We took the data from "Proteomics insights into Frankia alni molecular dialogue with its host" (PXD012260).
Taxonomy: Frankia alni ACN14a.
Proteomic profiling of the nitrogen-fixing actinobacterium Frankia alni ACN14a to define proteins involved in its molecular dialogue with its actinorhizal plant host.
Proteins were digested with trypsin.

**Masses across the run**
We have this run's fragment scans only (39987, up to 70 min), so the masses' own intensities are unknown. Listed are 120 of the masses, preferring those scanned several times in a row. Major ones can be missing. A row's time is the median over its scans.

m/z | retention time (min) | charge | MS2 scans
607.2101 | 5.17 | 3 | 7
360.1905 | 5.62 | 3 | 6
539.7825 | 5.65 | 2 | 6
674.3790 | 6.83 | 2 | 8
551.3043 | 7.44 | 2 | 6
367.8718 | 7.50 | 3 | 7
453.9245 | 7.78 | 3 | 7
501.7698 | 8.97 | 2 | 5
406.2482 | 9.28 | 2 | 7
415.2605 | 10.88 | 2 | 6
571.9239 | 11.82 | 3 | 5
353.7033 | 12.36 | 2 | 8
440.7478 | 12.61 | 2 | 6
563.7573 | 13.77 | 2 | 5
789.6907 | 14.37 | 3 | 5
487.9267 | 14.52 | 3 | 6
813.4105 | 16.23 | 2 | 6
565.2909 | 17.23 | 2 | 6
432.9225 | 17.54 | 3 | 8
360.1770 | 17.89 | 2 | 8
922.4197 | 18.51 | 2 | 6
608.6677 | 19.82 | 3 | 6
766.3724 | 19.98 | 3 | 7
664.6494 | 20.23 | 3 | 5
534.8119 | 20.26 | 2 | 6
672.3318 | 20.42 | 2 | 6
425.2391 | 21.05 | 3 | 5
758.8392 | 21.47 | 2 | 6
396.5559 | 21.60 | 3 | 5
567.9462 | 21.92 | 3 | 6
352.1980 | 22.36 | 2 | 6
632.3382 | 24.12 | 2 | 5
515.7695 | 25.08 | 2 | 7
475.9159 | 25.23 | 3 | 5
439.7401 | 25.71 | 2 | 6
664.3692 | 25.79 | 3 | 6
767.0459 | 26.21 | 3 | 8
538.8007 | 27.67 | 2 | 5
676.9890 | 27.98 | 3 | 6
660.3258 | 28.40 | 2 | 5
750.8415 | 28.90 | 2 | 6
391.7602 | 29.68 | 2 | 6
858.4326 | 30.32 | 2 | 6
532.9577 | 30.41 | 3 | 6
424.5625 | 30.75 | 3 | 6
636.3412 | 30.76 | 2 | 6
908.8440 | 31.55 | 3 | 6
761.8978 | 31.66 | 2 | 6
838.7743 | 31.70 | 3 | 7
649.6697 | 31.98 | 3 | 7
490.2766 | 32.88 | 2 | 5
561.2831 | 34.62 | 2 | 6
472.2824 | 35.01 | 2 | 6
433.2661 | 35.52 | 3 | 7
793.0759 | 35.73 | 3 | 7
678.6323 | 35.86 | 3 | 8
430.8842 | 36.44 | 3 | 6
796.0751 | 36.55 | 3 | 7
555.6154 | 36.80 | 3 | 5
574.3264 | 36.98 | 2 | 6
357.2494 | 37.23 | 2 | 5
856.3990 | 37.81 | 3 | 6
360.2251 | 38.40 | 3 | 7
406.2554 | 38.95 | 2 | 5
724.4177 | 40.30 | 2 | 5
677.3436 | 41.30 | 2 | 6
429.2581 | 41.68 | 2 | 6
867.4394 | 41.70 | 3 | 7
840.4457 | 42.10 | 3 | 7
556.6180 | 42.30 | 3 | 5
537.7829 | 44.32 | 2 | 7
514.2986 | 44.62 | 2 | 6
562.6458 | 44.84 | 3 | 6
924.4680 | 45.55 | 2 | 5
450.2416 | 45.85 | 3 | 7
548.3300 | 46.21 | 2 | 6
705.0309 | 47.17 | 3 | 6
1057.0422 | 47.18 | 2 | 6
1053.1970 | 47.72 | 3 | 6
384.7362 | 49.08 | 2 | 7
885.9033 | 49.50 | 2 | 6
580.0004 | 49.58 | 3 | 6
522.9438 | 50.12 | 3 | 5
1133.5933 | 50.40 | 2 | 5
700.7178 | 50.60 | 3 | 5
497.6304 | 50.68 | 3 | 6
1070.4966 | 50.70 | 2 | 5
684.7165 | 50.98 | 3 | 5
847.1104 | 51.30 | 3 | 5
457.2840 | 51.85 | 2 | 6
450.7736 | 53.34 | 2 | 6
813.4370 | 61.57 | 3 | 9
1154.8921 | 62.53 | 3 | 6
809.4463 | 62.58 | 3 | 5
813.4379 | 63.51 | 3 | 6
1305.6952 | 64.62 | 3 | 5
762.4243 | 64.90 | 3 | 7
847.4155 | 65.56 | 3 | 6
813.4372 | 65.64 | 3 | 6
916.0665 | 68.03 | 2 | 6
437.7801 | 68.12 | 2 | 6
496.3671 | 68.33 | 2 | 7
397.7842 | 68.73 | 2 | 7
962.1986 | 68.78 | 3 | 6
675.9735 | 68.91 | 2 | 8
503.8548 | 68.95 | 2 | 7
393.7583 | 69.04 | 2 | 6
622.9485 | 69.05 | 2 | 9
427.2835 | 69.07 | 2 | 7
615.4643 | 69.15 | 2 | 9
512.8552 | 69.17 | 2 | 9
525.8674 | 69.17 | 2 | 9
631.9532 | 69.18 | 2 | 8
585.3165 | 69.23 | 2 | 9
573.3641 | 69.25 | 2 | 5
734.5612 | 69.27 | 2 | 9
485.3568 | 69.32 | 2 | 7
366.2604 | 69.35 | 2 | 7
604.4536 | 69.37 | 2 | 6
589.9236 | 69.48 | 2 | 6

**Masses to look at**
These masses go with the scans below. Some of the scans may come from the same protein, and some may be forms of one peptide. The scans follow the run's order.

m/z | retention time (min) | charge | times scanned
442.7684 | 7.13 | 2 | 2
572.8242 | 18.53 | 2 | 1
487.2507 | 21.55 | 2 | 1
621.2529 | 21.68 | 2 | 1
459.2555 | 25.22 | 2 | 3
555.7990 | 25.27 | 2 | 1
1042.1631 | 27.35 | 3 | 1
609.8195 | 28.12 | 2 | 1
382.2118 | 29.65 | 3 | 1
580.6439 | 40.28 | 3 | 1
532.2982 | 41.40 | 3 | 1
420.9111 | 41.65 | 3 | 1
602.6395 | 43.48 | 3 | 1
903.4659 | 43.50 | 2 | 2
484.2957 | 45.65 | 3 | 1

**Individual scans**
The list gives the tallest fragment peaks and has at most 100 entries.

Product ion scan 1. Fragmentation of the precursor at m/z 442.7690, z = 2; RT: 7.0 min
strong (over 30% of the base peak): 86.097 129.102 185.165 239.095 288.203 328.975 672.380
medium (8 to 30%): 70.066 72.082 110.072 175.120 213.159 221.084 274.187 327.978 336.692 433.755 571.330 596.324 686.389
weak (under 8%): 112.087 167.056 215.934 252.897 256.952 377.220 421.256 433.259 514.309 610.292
Possible peptides:
#1 LVTGGGRPK 0.70
Protein: Acetaldehyde dehydrogenase (aldH, Q0RKD9), if the peptide is right
What each peak is: a(2) = 185.165, y(7) = 672.380, immonium L/I = 86.097, y(1)-18 = 129.102, b(2) = 213.159, y(6) = 571.330, y(7)(2+) = 336.692, immonium P = 70.066, immonium V = 72.082, y(8)-18(2+) = 377.220, y(5) = 514.309, immonium R-17 = 112.087

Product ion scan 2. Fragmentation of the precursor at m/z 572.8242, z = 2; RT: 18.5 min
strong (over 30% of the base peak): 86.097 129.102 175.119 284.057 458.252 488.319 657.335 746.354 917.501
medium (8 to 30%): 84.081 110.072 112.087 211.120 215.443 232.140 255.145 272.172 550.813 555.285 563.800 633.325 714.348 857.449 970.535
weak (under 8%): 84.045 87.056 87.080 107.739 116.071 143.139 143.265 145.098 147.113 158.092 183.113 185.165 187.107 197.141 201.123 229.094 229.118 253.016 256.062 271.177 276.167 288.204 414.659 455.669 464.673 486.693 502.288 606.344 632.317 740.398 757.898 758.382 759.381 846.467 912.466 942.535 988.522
Possible peptides:
#1 ARATAADTVLR 0.99
Protein: Trk system potassium uptake protein trkA (K(+)-uptake protein trkA) (FRAAL2085, Q0RP01)
What each peak is: y(1) = 175.119, y(4) = 488.319, b(7) = 657.335, immonium L/I = 86.097, y(9) = 917.501, b(2)-17 = 211.120, immonium R-17 = 112.087, b(10) = 970.535, b(9) = 857.449, y(1)-17 = 158.092, a(10) = 942.535, y(2)-17 = 271.177, b(8) = 758.382, y(8) = 846.467, y(2) = 288.204

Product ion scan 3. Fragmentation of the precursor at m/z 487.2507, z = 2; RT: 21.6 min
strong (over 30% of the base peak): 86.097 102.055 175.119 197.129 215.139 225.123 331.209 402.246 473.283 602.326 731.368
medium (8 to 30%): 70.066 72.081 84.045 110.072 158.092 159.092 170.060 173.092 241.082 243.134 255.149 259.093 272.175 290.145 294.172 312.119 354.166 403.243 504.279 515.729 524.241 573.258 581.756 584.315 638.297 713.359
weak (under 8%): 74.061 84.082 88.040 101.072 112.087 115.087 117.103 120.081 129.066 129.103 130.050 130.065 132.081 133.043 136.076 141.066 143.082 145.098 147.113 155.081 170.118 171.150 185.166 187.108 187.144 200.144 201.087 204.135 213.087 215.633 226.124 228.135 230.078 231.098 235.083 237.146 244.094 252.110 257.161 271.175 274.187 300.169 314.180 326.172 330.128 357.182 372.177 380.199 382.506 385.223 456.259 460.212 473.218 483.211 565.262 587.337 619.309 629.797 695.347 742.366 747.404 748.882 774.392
Possible peptides:
#1 ELEEAAGVR 0.99
Protein: Trk system potassium uptake protein trkA (K(+)-uptake protein trkA) (FRAAL2085, Q0RP01)
What each peak is: a(2) = 215.139, y(5) = 473.283, y(6) = 602.326, y(1) = 175.119, y(7) = 731.368, y(4) = 402.246, a(1) = 102.055, y(3) = 331.209, immonium L/I = 86.097, b(2)-18 = 225.123, int. EE-18 = 241.082, immonium V = 72.081, int. EE = 259.093, b(2) = 243.134, immonium E-18 = 84.045, b(3)-18 = 354.166, y(7)-18 = 713.359, int. EEA-18 = 312.119, y(6)-18 = 584.315, int. EA-28 = 173.092, y(1)-17 = 158.092, int. AG = 129.066, y(2) = 274.187, int. EEA = 330.128, immonium R-17 = 112.087, y(3)-17 = 314.180, y(4)-17 = 385.223, int. AA-28 = 115.087, int. AGV = 228.135, int. EA = 201.087, b(4)-18 = 483.211, int. EE-28 = 231.098, b(3) = 372.177, y(5)-17 = 456.259, int. AG-28 = 101.072, b(2)-18+i = 226.124, y(5)(2+) = 237.146, y(2)-17 = 257.161, int. AA = 143.082, y(7)-18(2+) = 357.182

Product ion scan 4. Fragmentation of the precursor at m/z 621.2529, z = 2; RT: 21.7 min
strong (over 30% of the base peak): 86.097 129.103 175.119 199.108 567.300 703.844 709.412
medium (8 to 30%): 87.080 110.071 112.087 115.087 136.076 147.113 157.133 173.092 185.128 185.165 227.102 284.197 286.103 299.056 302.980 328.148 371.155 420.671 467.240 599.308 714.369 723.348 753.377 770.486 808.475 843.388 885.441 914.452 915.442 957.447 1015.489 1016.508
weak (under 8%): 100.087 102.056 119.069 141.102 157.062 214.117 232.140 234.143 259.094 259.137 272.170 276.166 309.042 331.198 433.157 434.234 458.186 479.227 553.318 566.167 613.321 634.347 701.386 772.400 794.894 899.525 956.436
Possible peptides: unidentified

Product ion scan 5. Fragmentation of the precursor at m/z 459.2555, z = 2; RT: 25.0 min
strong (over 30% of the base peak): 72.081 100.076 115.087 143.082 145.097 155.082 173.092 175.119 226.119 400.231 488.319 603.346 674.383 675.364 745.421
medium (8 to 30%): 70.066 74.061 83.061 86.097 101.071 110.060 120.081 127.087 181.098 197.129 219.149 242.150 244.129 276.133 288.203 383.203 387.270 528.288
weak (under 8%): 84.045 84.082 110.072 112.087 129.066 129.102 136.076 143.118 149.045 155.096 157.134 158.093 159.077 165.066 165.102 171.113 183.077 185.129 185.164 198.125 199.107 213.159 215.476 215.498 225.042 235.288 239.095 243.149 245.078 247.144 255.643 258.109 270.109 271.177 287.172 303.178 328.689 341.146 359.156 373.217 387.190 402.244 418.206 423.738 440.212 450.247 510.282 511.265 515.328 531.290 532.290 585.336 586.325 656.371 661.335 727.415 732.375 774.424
Compared with scan 2, the neutral mass is about 227.14 Da lighter. The peaks in common include that scan's y(1), y(2) and y(4).
Possible peptides:
#1 ATAADTVLR 0.99
Protein: Trk system potassium uptake protein trkA (K(+)-uptake protein trkA) (FRAAL2085, Q0RP01)
What each peak is: a(2) = 145.097, y(7) = 745.421, y(6) = 674.383, b(2) = 173.092, b(2)-18 = 155.082, y(5) = 603.346, y(4) = 488.319, b(3)-18 = 226.119, immonium V = 72.081, y(1) = 175.119, immonium L/I = 86.097, immonium T = 74.061, y(3) = 387.270, b(3) = 244.129, y(2) = 288.203, y(2)-17 = 271.177, y(5)-18 = 585.336, y(1)-17 = 158.093, int. AAD = 258.109, p-18(2+) = 450.247, int. TAAD = 359.156, y(6)-18 = 656.371, y(6)-18(2+) = 328.689, immonium R-17 = 112.087, int. VL = 213.159, y(7)(2+) = 373.217, y(7)-18 = 727.415, int. ADTV = 387.190, int. VL-28 = 185.164, y(5)-17 = 586.325, y(8)(2+) = 423.738
Probable second peptide in the scan: AAVFQPGAR (2+, m/z 458.75): b(2) = 143.082, b(3) = 242.150, y(3) = 303.178, y(4) = 400.231, y(5) = 528.288, y(7) = 774.424

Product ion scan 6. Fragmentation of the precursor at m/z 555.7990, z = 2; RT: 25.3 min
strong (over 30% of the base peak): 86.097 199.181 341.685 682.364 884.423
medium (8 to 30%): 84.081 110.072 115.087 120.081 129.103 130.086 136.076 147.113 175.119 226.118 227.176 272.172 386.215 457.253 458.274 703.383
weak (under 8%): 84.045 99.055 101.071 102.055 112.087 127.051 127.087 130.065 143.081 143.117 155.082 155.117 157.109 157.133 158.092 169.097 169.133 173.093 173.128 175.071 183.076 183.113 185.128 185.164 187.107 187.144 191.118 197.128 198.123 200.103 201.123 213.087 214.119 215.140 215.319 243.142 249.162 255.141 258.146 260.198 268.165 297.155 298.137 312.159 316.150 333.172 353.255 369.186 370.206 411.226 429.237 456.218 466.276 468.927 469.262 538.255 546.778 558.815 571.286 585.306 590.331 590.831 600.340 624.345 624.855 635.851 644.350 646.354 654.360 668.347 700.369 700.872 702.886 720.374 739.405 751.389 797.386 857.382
Possible peptides:
#1 LLSDPQAPGGR 0.99
Protein: Alkylated DNA repair protein (FRAAL6410, Q0RBZ7)
What each peak is: y(7) = 682.364, immonium L/I = 86.097, a(2) = 199.181, y(7)(2+) = 341.685, y(9) = 884.423, y(1) = 175.119, b(2) = 227.176, y(4) = 386.215, y(5) = 457.253, int. PQ = 226.118, y(8) = 797.386, int. LS = 201.123, int. LS-28 = 173.128, immonium Q = 101.071, int. PQA = 297.155, y(6) = 585.306, y(7)-17(2+) = 333.172, int. LS-18 = 183.113, immonium R-17 = 112.087, immonium Q-17 = 84.045, b(4)-18 = 411.226, int. LSD = 316.150, y(4)-17 = 369.186, int. AP = 169.097, int. DP = 213.087, b(4) = 429.237, int. PQ-28 = 198.123, int. PG = 155.082, y(1)-17 = 158.092, int. QA = 200.103, int. PG-28 = 127.087, y(1)-18 = 157.109

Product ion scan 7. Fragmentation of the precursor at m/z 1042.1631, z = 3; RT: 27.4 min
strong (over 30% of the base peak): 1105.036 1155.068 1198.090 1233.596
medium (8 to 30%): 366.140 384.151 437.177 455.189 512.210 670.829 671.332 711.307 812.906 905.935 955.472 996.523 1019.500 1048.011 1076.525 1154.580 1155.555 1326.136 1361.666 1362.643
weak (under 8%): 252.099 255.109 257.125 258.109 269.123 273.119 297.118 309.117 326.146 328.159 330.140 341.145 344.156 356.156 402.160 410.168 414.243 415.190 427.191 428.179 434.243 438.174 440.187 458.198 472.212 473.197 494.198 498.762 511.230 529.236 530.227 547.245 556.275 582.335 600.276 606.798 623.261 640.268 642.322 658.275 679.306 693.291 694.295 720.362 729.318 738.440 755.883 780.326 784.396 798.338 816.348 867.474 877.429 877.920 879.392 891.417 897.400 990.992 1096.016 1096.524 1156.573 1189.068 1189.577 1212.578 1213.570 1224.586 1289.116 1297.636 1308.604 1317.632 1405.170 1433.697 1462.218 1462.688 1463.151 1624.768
Possible peptides: unidentified

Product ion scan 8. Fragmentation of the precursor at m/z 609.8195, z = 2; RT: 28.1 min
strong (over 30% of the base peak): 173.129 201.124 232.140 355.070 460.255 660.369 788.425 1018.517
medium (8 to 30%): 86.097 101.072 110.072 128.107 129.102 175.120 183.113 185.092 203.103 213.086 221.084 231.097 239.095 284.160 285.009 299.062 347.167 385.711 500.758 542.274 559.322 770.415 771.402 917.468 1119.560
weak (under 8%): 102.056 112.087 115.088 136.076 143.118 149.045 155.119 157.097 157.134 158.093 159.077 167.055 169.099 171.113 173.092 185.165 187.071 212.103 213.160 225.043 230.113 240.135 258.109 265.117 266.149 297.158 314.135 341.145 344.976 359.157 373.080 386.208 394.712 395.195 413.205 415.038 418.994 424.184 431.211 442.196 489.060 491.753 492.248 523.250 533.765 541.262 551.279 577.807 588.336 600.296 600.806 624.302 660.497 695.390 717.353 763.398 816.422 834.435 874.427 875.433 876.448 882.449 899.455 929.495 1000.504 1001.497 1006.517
Possible peptides:
#1 VTTEQTVLDGR 0.99
Protein: Cytochrome P450 (FRAAL5490, Q0REI7)
What each peak is: y(2) = 232.140, y(6) = 660.369, y(9) = 1018.517, y(7) = 788.425, a(2) = 173.129, y(4) = 460.255, b(2) = 201.124, y(8) = 917.468, y(5) = 559.322, b(3)-18 = 284.160, int. TT = 203.103, y(1) = 175.120, y(3) = 347.167, b(2)-18 = 183.113, int. TE = 231.097, immonium L/I = 86.097, y(7)-17 = 771.402, int. TT-18 = 185.092, y(10) = 1119.560, y(7)-18(2+) = 385.711, y(7)-18 = 770.415, y(9)-18(2+) = 500.758, int. TE-18 = 213.086, immonium Q = 101.072, int. TEQ = 359.157, int. TEQ-18 = 341.145, int. VL-28 = 185.165, b(4)-18 = 413.205, y(8)-18 = 899.455, int. EQ = 258.109, b(5)-18 = 541.262, int. QT-18 = 212.103, immonium E = 102.056, y(9)-17 = 1001.497, int. VL = 213.160, y(7)(2+) = 394.712, y(9)-18 = 1000.504, y(10)-18(2+) = 551.279, y(7)-17(2+) = 386.208, immonium R-17 = 112.087, b(4) = 431.211, y(1)-17 = 158.093, int. QT = 230.113

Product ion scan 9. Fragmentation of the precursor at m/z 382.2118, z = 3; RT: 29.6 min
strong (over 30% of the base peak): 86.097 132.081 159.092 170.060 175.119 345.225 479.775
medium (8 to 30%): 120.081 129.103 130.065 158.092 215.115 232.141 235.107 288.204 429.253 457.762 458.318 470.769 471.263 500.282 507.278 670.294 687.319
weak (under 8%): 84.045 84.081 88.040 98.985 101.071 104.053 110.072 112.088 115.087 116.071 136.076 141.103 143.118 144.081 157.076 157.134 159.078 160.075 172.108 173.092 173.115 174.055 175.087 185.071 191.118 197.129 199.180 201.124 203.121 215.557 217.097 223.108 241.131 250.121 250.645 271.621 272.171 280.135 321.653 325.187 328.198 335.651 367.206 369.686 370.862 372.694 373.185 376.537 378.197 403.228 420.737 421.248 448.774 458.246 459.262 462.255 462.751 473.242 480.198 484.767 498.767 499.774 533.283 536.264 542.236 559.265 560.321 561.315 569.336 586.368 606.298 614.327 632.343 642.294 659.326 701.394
Possible peptides:
#1 WTRDQILGR 0.99
Protein: Trk system potassium uptake protein trkA (K(+)-uptake protein trkA) (FRAAL2085, Q0RP01)
What each peak is: y(8)(2+) = 479.775, immonium L/I = 86.097, y(3) = 345.225, immonium W = 159.092, y(1) = 175.119, y(2) = 232.141, b(5)-17 = 670.294, y(2)-17 = 215.115, y(7)(2+) = 429.253, y(1)-17 = 158.092, y(8)-17(2+) = 471.263, y(8)-18(2+) = 470.769, b(5) = 687.319, b(4) = 559.265, immonium Q-17 = 84.045, immonium R-17 = 112.088, p-17(3+) = 376.537, y(6) = 701.394, y(5) = 586.368, b(5)-17(2+) = 335.651, b(4)-17(2+) = 271.621, int. TRD = 373.185, y(3)-17 = 328.198, y(5)-17 = 569.336, y(7)-17(2+) = 420.737, immonium Q = 101.071, b(4)-17 = 542.236, a(5) = 659.326, b(4)(2+) = 280.135, immonium D = 88.040, y(3)(2+) = 173.115

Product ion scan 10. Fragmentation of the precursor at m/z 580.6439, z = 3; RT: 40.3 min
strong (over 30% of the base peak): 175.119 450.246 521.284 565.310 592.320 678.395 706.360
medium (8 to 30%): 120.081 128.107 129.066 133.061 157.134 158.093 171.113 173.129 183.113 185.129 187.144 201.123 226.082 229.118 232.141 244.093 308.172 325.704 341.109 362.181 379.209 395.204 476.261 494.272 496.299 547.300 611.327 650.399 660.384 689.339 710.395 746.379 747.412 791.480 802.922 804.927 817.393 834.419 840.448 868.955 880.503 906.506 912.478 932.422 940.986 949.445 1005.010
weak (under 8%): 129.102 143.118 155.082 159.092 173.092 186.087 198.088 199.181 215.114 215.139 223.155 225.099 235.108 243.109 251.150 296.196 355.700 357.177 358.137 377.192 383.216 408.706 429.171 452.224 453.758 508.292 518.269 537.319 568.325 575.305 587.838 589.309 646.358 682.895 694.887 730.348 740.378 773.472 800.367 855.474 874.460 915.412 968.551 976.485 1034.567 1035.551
Possible peptides:
#1 LGHSVAIIDQNAAAFGR 0.99
Protein: Trk system potassium uptake protein trkA (K(+)-uptake protein trkA) (FRAAL2085, Q0RP01)
What each peak is: y(5) = 521.284, b(7) = 678.395, y(4) = 450.246, b(6) = 565.310, y(7) = 706.360, y(6) = 592.320, y(1) = 175.119, y(3) = 379.209, y(8)-17 = 817.393, b(7)-18 = 660.384, y(9) = 949.445, int. DQ = 244.093, int. ID-28 = 201.123, b(8) = 791.480, y(9)-17 = 932.422, b(6)-18 = 547.300, int. ID = 229.118, y(2) = 232.141, y(8) = 834.419, immonium F = 120.081, b(5) = 494.272, y(7)-17 = 689.339, a(7) = 650.399, b(9) = 906.506, y(1)-17 = 158.093, b(4) = 395.204, b(15)-17(2+) = 746.379, y(3)-17 = 362.181, b(2) = 171.113, b(3) = 308.172, b(5)-18 = 476.261, int. AI = 185.129, int. AI-28 = 157.134, int. NA = 186.087, int. QN = 243.109, b(9)(2+) = 453.758, a(6) = 537.319, y(2)-17 = 215.114, int. DQN = 358.137, b(10) = 1034.567, b(8)-18 = 773.472, int. HS = 225.099, a(2) = 143.118, int. IDQ = 357.177, b(4)-18 = 377.192, int. DQNA = 429.171

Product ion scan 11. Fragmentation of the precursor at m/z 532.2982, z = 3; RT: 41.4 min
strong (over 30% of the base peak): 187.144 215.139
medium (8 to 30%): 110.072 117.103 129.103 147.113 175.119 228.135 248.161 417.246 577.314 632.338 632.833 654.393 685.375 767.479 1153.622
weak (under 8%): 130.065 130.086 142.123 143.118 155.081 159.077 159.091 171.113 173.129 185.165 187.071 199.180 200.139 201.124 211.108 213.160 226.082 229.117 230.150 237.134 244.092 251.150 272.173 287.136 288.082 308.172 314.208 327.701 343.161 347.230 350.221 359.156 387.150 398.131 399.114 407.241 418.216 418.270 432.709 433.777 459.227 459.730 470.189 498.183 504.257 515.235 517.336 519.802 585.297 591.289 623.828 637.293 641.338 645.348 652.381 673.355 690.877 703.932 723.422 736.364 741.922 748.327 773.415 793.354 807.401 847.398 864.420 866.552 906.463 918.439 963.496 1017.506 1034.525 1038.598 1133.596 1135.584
Possible peptides:
#1 TLVQDGDVLHVAVTK 0.99
Protein: Trk system potassium uptake protein trkA (K(+)-uptake protein trkA) (FRAAL2085, Q0RP01)
What each peak is: a(2) = 187.144, b(2) = 215.139, y(12)-17(2+) = 632.833, y(2) = 248.161, y(11) = 1153.622, y(6) = 654.393, int. VQ = 228.135, y(1) = 147.113, y(12)-18(2+) = 632.338, y(1)-18 = 129.103, y(11)(2+) = 577.314, y(7) = 767.479, immonium H = 110.072, y(4) = 418.270, y(5) = 517.336, y(10)(2+) = 519.802, int. LV-28 = 185.165, y(10) = 1038.598, y(13)(2+) = 690.877, int. QD = 244.092, int. VA-28 = 143.118, y(3) = 347.230, y(6)(2+) = 327.701, y(1)-17 = 130.086, y(8) = 866.552, y(8)(2+) = 433.777, y(12)(2+) = 641.338, y(2)-18 = 230.150, int. VQD = 343.161, int. LV = 213.160, b(3) = 314.208, int. VQ-28 = 200.139, int. DGD = 288.082, y(4)-17(2+) = 201.124, int. LH = 251.150, int. DGDV = 387.150, int. HVAV = 407.241, int. VA = 171.113, int. HV = 237.134, int. VLH = 350.221, int. HVA = 308.172

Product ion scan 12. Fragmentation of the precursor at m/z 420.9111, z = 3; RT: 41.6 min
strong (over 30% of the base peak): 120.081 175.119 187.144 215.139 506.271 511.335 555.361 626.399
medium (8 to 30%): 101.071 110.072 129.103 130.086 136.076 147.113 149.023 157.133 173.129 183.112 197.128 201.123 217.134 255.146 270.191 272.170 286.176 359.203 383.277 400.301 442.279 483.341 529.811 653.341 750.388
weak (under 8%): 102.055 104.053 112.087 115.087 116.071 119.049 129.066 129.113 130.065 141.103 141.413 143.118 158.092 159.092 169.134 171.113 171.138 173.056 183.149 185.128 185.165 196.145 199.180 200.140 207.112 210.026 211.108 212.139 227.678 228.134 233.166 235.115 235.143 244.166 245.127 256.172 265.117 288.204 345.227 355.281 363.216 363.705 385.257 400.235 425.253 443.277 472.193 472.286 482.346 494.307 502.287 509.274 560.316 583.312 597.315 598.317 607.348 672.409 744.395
Possible peptides:
#1 RILQPFFSPR 0.99
Protein: Cytochrome P450 (FRAAL5490, Q0REI7)
What each peak is: immonium F = 120.081, b(4) = 511.335, y(4) = 506.271, y(1) = 175.119, immonium Q = 101.071, b(3) = 383.277, y(6) = 750.388, y(5) = 653.341, y(2)-17 = 255.146, y(3) = 359.203, b(2) = 270.191, y(2) = 272.170, a(4) = 483.341, immonium R-17 = 112.087, b(4)(2+) = 256.172, b(4)-17 = 494.307, y(1)-17 = 158.092, a(1) = 129.113, y(4)-17(2+) = 245.127, a(3) = 355.281

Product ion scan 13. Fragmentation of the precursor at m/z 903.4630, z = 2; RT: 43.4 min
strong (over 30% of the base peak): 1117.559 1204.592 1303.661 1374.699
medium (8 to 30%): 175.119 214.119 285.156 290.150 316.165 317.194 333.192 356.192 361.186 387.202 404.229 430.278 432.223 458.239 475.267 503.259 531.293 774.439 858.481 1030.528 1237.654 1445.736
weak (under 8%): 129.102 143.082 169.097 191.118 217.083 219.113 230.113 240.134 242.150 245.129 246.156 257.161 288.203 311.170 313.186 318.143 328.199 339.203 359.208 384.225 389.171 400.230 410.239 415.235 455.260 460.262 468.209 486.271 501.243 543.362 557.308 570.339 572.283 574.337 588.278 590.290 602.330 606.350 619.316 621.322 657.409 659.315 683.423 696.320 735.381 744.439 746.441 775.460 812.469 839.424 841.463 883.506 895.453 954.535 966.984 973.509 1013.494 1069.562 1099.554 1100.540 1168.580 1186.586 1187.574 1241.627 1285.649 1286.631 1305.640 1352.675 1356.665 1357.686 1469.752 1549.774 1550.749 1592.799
Possible peptides:
#1 AAAFAAVSSGDNSNIIAAR 0.99
Protein: Trk system potassium uptake protein trkA (K(+)-uptake protein trkA) (FRAAL2085, Q0RP01)
What each peak is: y(12) = 1204.592, y(13) = 1303.661, y(11) = 1117.559, y(14) = 1374.699, y(10) = 1030.528, b(5) = 432.223, b(6) = 503.259, b(3) = 214.119, b(4) = 361.186, y(8) = 858.481, int. AAF = 290.150, y(15) = 1445.736, y(3) = 317.194, a(4) = 333.192, a(5) = 404.229, y(4) = 430.278, y(1) = 175.119, a(6) = 475.267, b(2) = 143.082, y(2) = 246.156, int. AF = 219.113, y(9) = 973.509, b(7) = 602.330, y(12)-17 = 1187.574, y(12)-18 = 1186.586, y(7) = 744.439, int. AF-28 = 191.118, y(5) = 543.362, y(13)-17 = 1286.631, y(6) = 657.409, y(13)-18 = 1285.649, a(7) = 574.337, int. AAV = 242.150, y(11)-18 = 1099.554, y(10)-17 = 1013.494, y(11)-17 = 1100.540, y(16) = 1592.799

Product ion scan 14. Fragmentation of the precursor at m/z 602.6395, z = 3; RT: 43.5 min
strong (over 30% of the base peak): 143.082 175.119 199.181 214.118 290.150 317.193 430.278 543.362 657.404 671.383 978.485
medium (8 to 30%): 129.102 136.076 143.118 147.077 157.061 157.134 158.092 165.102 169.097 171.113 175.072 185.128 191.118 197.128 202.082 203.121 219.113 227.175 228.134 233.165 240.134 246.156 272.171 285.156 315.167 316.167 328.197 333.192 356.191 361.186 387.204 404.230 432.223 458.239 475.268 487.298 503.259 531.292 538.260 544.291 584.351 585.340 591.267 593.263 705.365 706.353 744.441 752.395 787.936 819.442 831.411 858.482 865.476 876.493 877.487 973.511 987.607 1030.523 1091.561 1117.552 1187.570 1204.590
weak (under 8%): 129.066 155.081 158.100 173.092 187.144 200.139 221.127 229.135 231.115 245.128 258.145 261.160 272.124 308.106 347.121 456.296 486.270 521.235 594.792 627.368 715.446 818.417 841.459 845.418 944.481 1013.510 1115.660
The same neutral mass as scan 13, in a different charge state and at about the same time. The peaks in common include scan 13's y(5), y(6), y(7), y(8), y(9), y(10), y(11) and y(12).
Possible peptides:
#1 AAAFAAVSSGDNSNIIAAR 0.90
Protein: Trk system potassium uptake protein trkA (K(+)-uptake protein trkA) (FRAAL2085, Q0RP01)
What each peak is: y(4) = 430.278, y(1) = 175.119, y(3) = 317.193, b(3) = 214.118, b(2) = 143.082, y(5) = 543.362, int. AAF = 290.150, y(6) = 657.404, b(4) = 361.186, b(6) = 503.259, y(7) = 744.441, b(5) = 432.223, y(12) = 1204.590, y(8) = 858.482, y(2) = 246.156, a(4) = 333.192, y(10) = 1030.523, y(11) = 1117.552, a(5) = 404.230, y(12)-17 = 1187.570, int. SNI = 315.167, int. AVS-18 = 240.134, y(1)-17 = 158.092, y(9) = 973.511, a(6) = 475.268, y(8)-17 = 841.459, y(10)-17 = 1013.510, int. SSGD = 347.121, int. AVS = 258.145
Probable second peptide in the scan: IIFC[Carbamidomethyl]GGTAIPR (2+, m/z 602.83): b(2) = 227.175, y(2) = 272.171, y(4) = 456.296, y(7) = 671.383, y(8) = 831.411, y(9) = 978.485, y(10) = 1091.561

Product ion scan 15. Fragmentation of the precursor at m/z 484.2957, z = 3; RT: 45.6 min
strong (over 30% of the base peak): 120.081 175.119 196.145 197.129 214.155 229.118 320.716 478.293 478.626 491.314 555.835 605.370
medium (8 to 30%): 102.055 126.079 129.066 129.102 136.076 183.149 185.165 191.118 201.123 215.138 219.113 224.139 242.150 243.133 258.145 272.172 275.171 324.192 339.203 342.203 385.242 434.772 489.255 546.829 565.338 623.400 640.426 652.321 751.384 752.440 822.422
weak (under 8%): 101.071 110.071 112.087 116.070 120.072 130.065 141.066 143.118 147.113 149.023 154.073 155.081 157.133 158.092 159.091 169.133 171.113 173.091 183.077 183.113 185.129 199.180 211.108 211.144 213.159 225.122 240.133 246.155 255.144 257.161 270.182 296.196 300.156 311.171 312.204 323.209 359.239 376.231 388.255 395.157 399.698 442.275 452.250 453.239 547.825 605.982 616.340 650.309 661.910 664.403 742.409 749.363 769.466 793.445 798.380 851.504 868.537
Possible peptides:
#1 QIVEIVEPLVRR 0.99
Protein: Cytochrome P450 (FRAAL5490, Q0REI7)
What each peak is: y(10)(2+) = 605.370, y(5)(2+) = 320.716, y(9)(2+) = 555.835, y(8)(2+) = 491.314, y(1) = 175.119, a(2) = 214.155, p-18(3+)+i = 478.626, p-18(3+) = 478.293, int. VE = 229.118, y(7)(2+) = 434.772, y(5) = 640.426, y(9)-18(2+) = 546.829, b(2)-18 = 224.139, int. VE-28 = 201.123, y(5)-17 = 623.400, int. EI-28 = 215.138, int. IVE = 342.203, b(3)-17 = 324.192, b(2) = 242.150, int. IV-28 = 185.165, immonium E = 102.055, int. PL-28 = 183.149, y(6)(2+) = 385.242, b(5)-18 = 565.338, int. EI = 243.133, y(6)-17 = 752.440, b(4)-18 = 452.250, int. IV = 213.159, a(1) = 101.071, y(5)-17(2+) = 312.204, y(6) = 769.466, int. PL = 211.144, y(11)(2+) = 661.910, b(4)-17 = 453.239, immonium R-17 = 112.087, int. VE-18 = 211.108, y(6)-18(2+) = 376.231, y(7)-17 = 851.504, y(1)-17 = 158.092, b(6)-18 = 664.403, b(3)-18 = 323.209, b(7)-18 = 793.445, b(2)-17 = 225.122, y(7) = 868.537
Probable second peptide in the scan: FAVYAGWR (2+, m/z 485.25): b(2) = 219.113, y(4) = 489.255, y(5) = 652.321, y(6) = 751.384, y(7) = 822.422

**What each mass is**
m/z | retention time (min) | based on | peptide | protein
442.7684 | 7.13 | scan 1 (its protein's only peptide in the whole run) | LVTGGGRPK (uncertain) | aldH, if the peptide is right (rests on one peptide)
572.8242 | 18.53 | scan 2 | ARATAADTVLR | Trk system potassium uptake protein trkA (K(+)-uptake protein trkA) (Q0RP01)
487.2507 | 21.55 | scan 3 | ELEEAAGVR | Trk system potassium uptake protein trkA (K(+)-uptake protein trkA) (Q0RP01)
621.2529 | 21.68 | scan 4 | unlabelled | -
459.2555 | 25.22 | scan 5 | ATAADTVLR | Trk system potassium uptake protein trkA (K(+)-uptake protein trkA) (Q0RP01)
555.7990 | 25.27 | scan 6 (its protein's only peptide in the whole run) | LLSDPQAPGGR | Alkylated DNA repair protein (Q0RBZ7) (rests on one peptide)
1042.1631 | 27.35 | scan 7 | unlabelled | -
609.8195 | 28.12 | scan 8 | VTTEQTVLDGR | Cytochrome P450 (Q0REI7)
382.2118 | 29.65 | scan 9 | WTRDQILGR | Trk system potassium uptake protein trkA (K(+)-uptake protein trkA) (Q0RP01)
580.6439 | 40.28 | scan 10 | LGHSVAIIDQNAAAFGR | Trk system potassium uptake protein trkA (K(+)-uptake protein trkA) (Q0RP01)
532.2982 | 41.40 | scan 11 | TLVQDGDVLHVAVTK | Trk system potassium uptake protein trkA (K(+)-uptake protein trkA) (Q0RP01)
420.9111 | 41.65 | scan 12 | RILQPFFSPR | Cytochrome P450 (Q0REI7)
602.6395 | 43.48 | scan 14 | AAAFAAVSSGDNSNIIAAR | Trk system potassium uptake protein trkA (K(+)-uptake protein trkA) (Q0RP01)
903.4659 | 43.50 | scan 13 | AAAFAAVSSGDNSNIIAAR | Trk system potassium uptake protein trkA (K(+)-uptake protein trkA) (Q0RP01)
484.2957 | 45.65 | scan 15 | QIVEIVEPLVRR | Cytochrome P450 (Q0REI7)

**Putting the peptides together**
- Scans 2, 3, 5, 9, 10, 11, 13 and 14: 7 peptides of Trk system potassium uptake protein trkA (K(+)-uptake protein trkA) (FRAAL2085, Q0RP01). These scans cover residues 37-53, 81-99, 136-144, 179-187 and 204-229 of its 235 residues.
- Scans 8, 12 and 15: 3 peptides of Cytochrome P450 (FRAAL5490, Q0REI7). These scans cover residues 121-130, 142-153 and 319-329 of its 440 residues.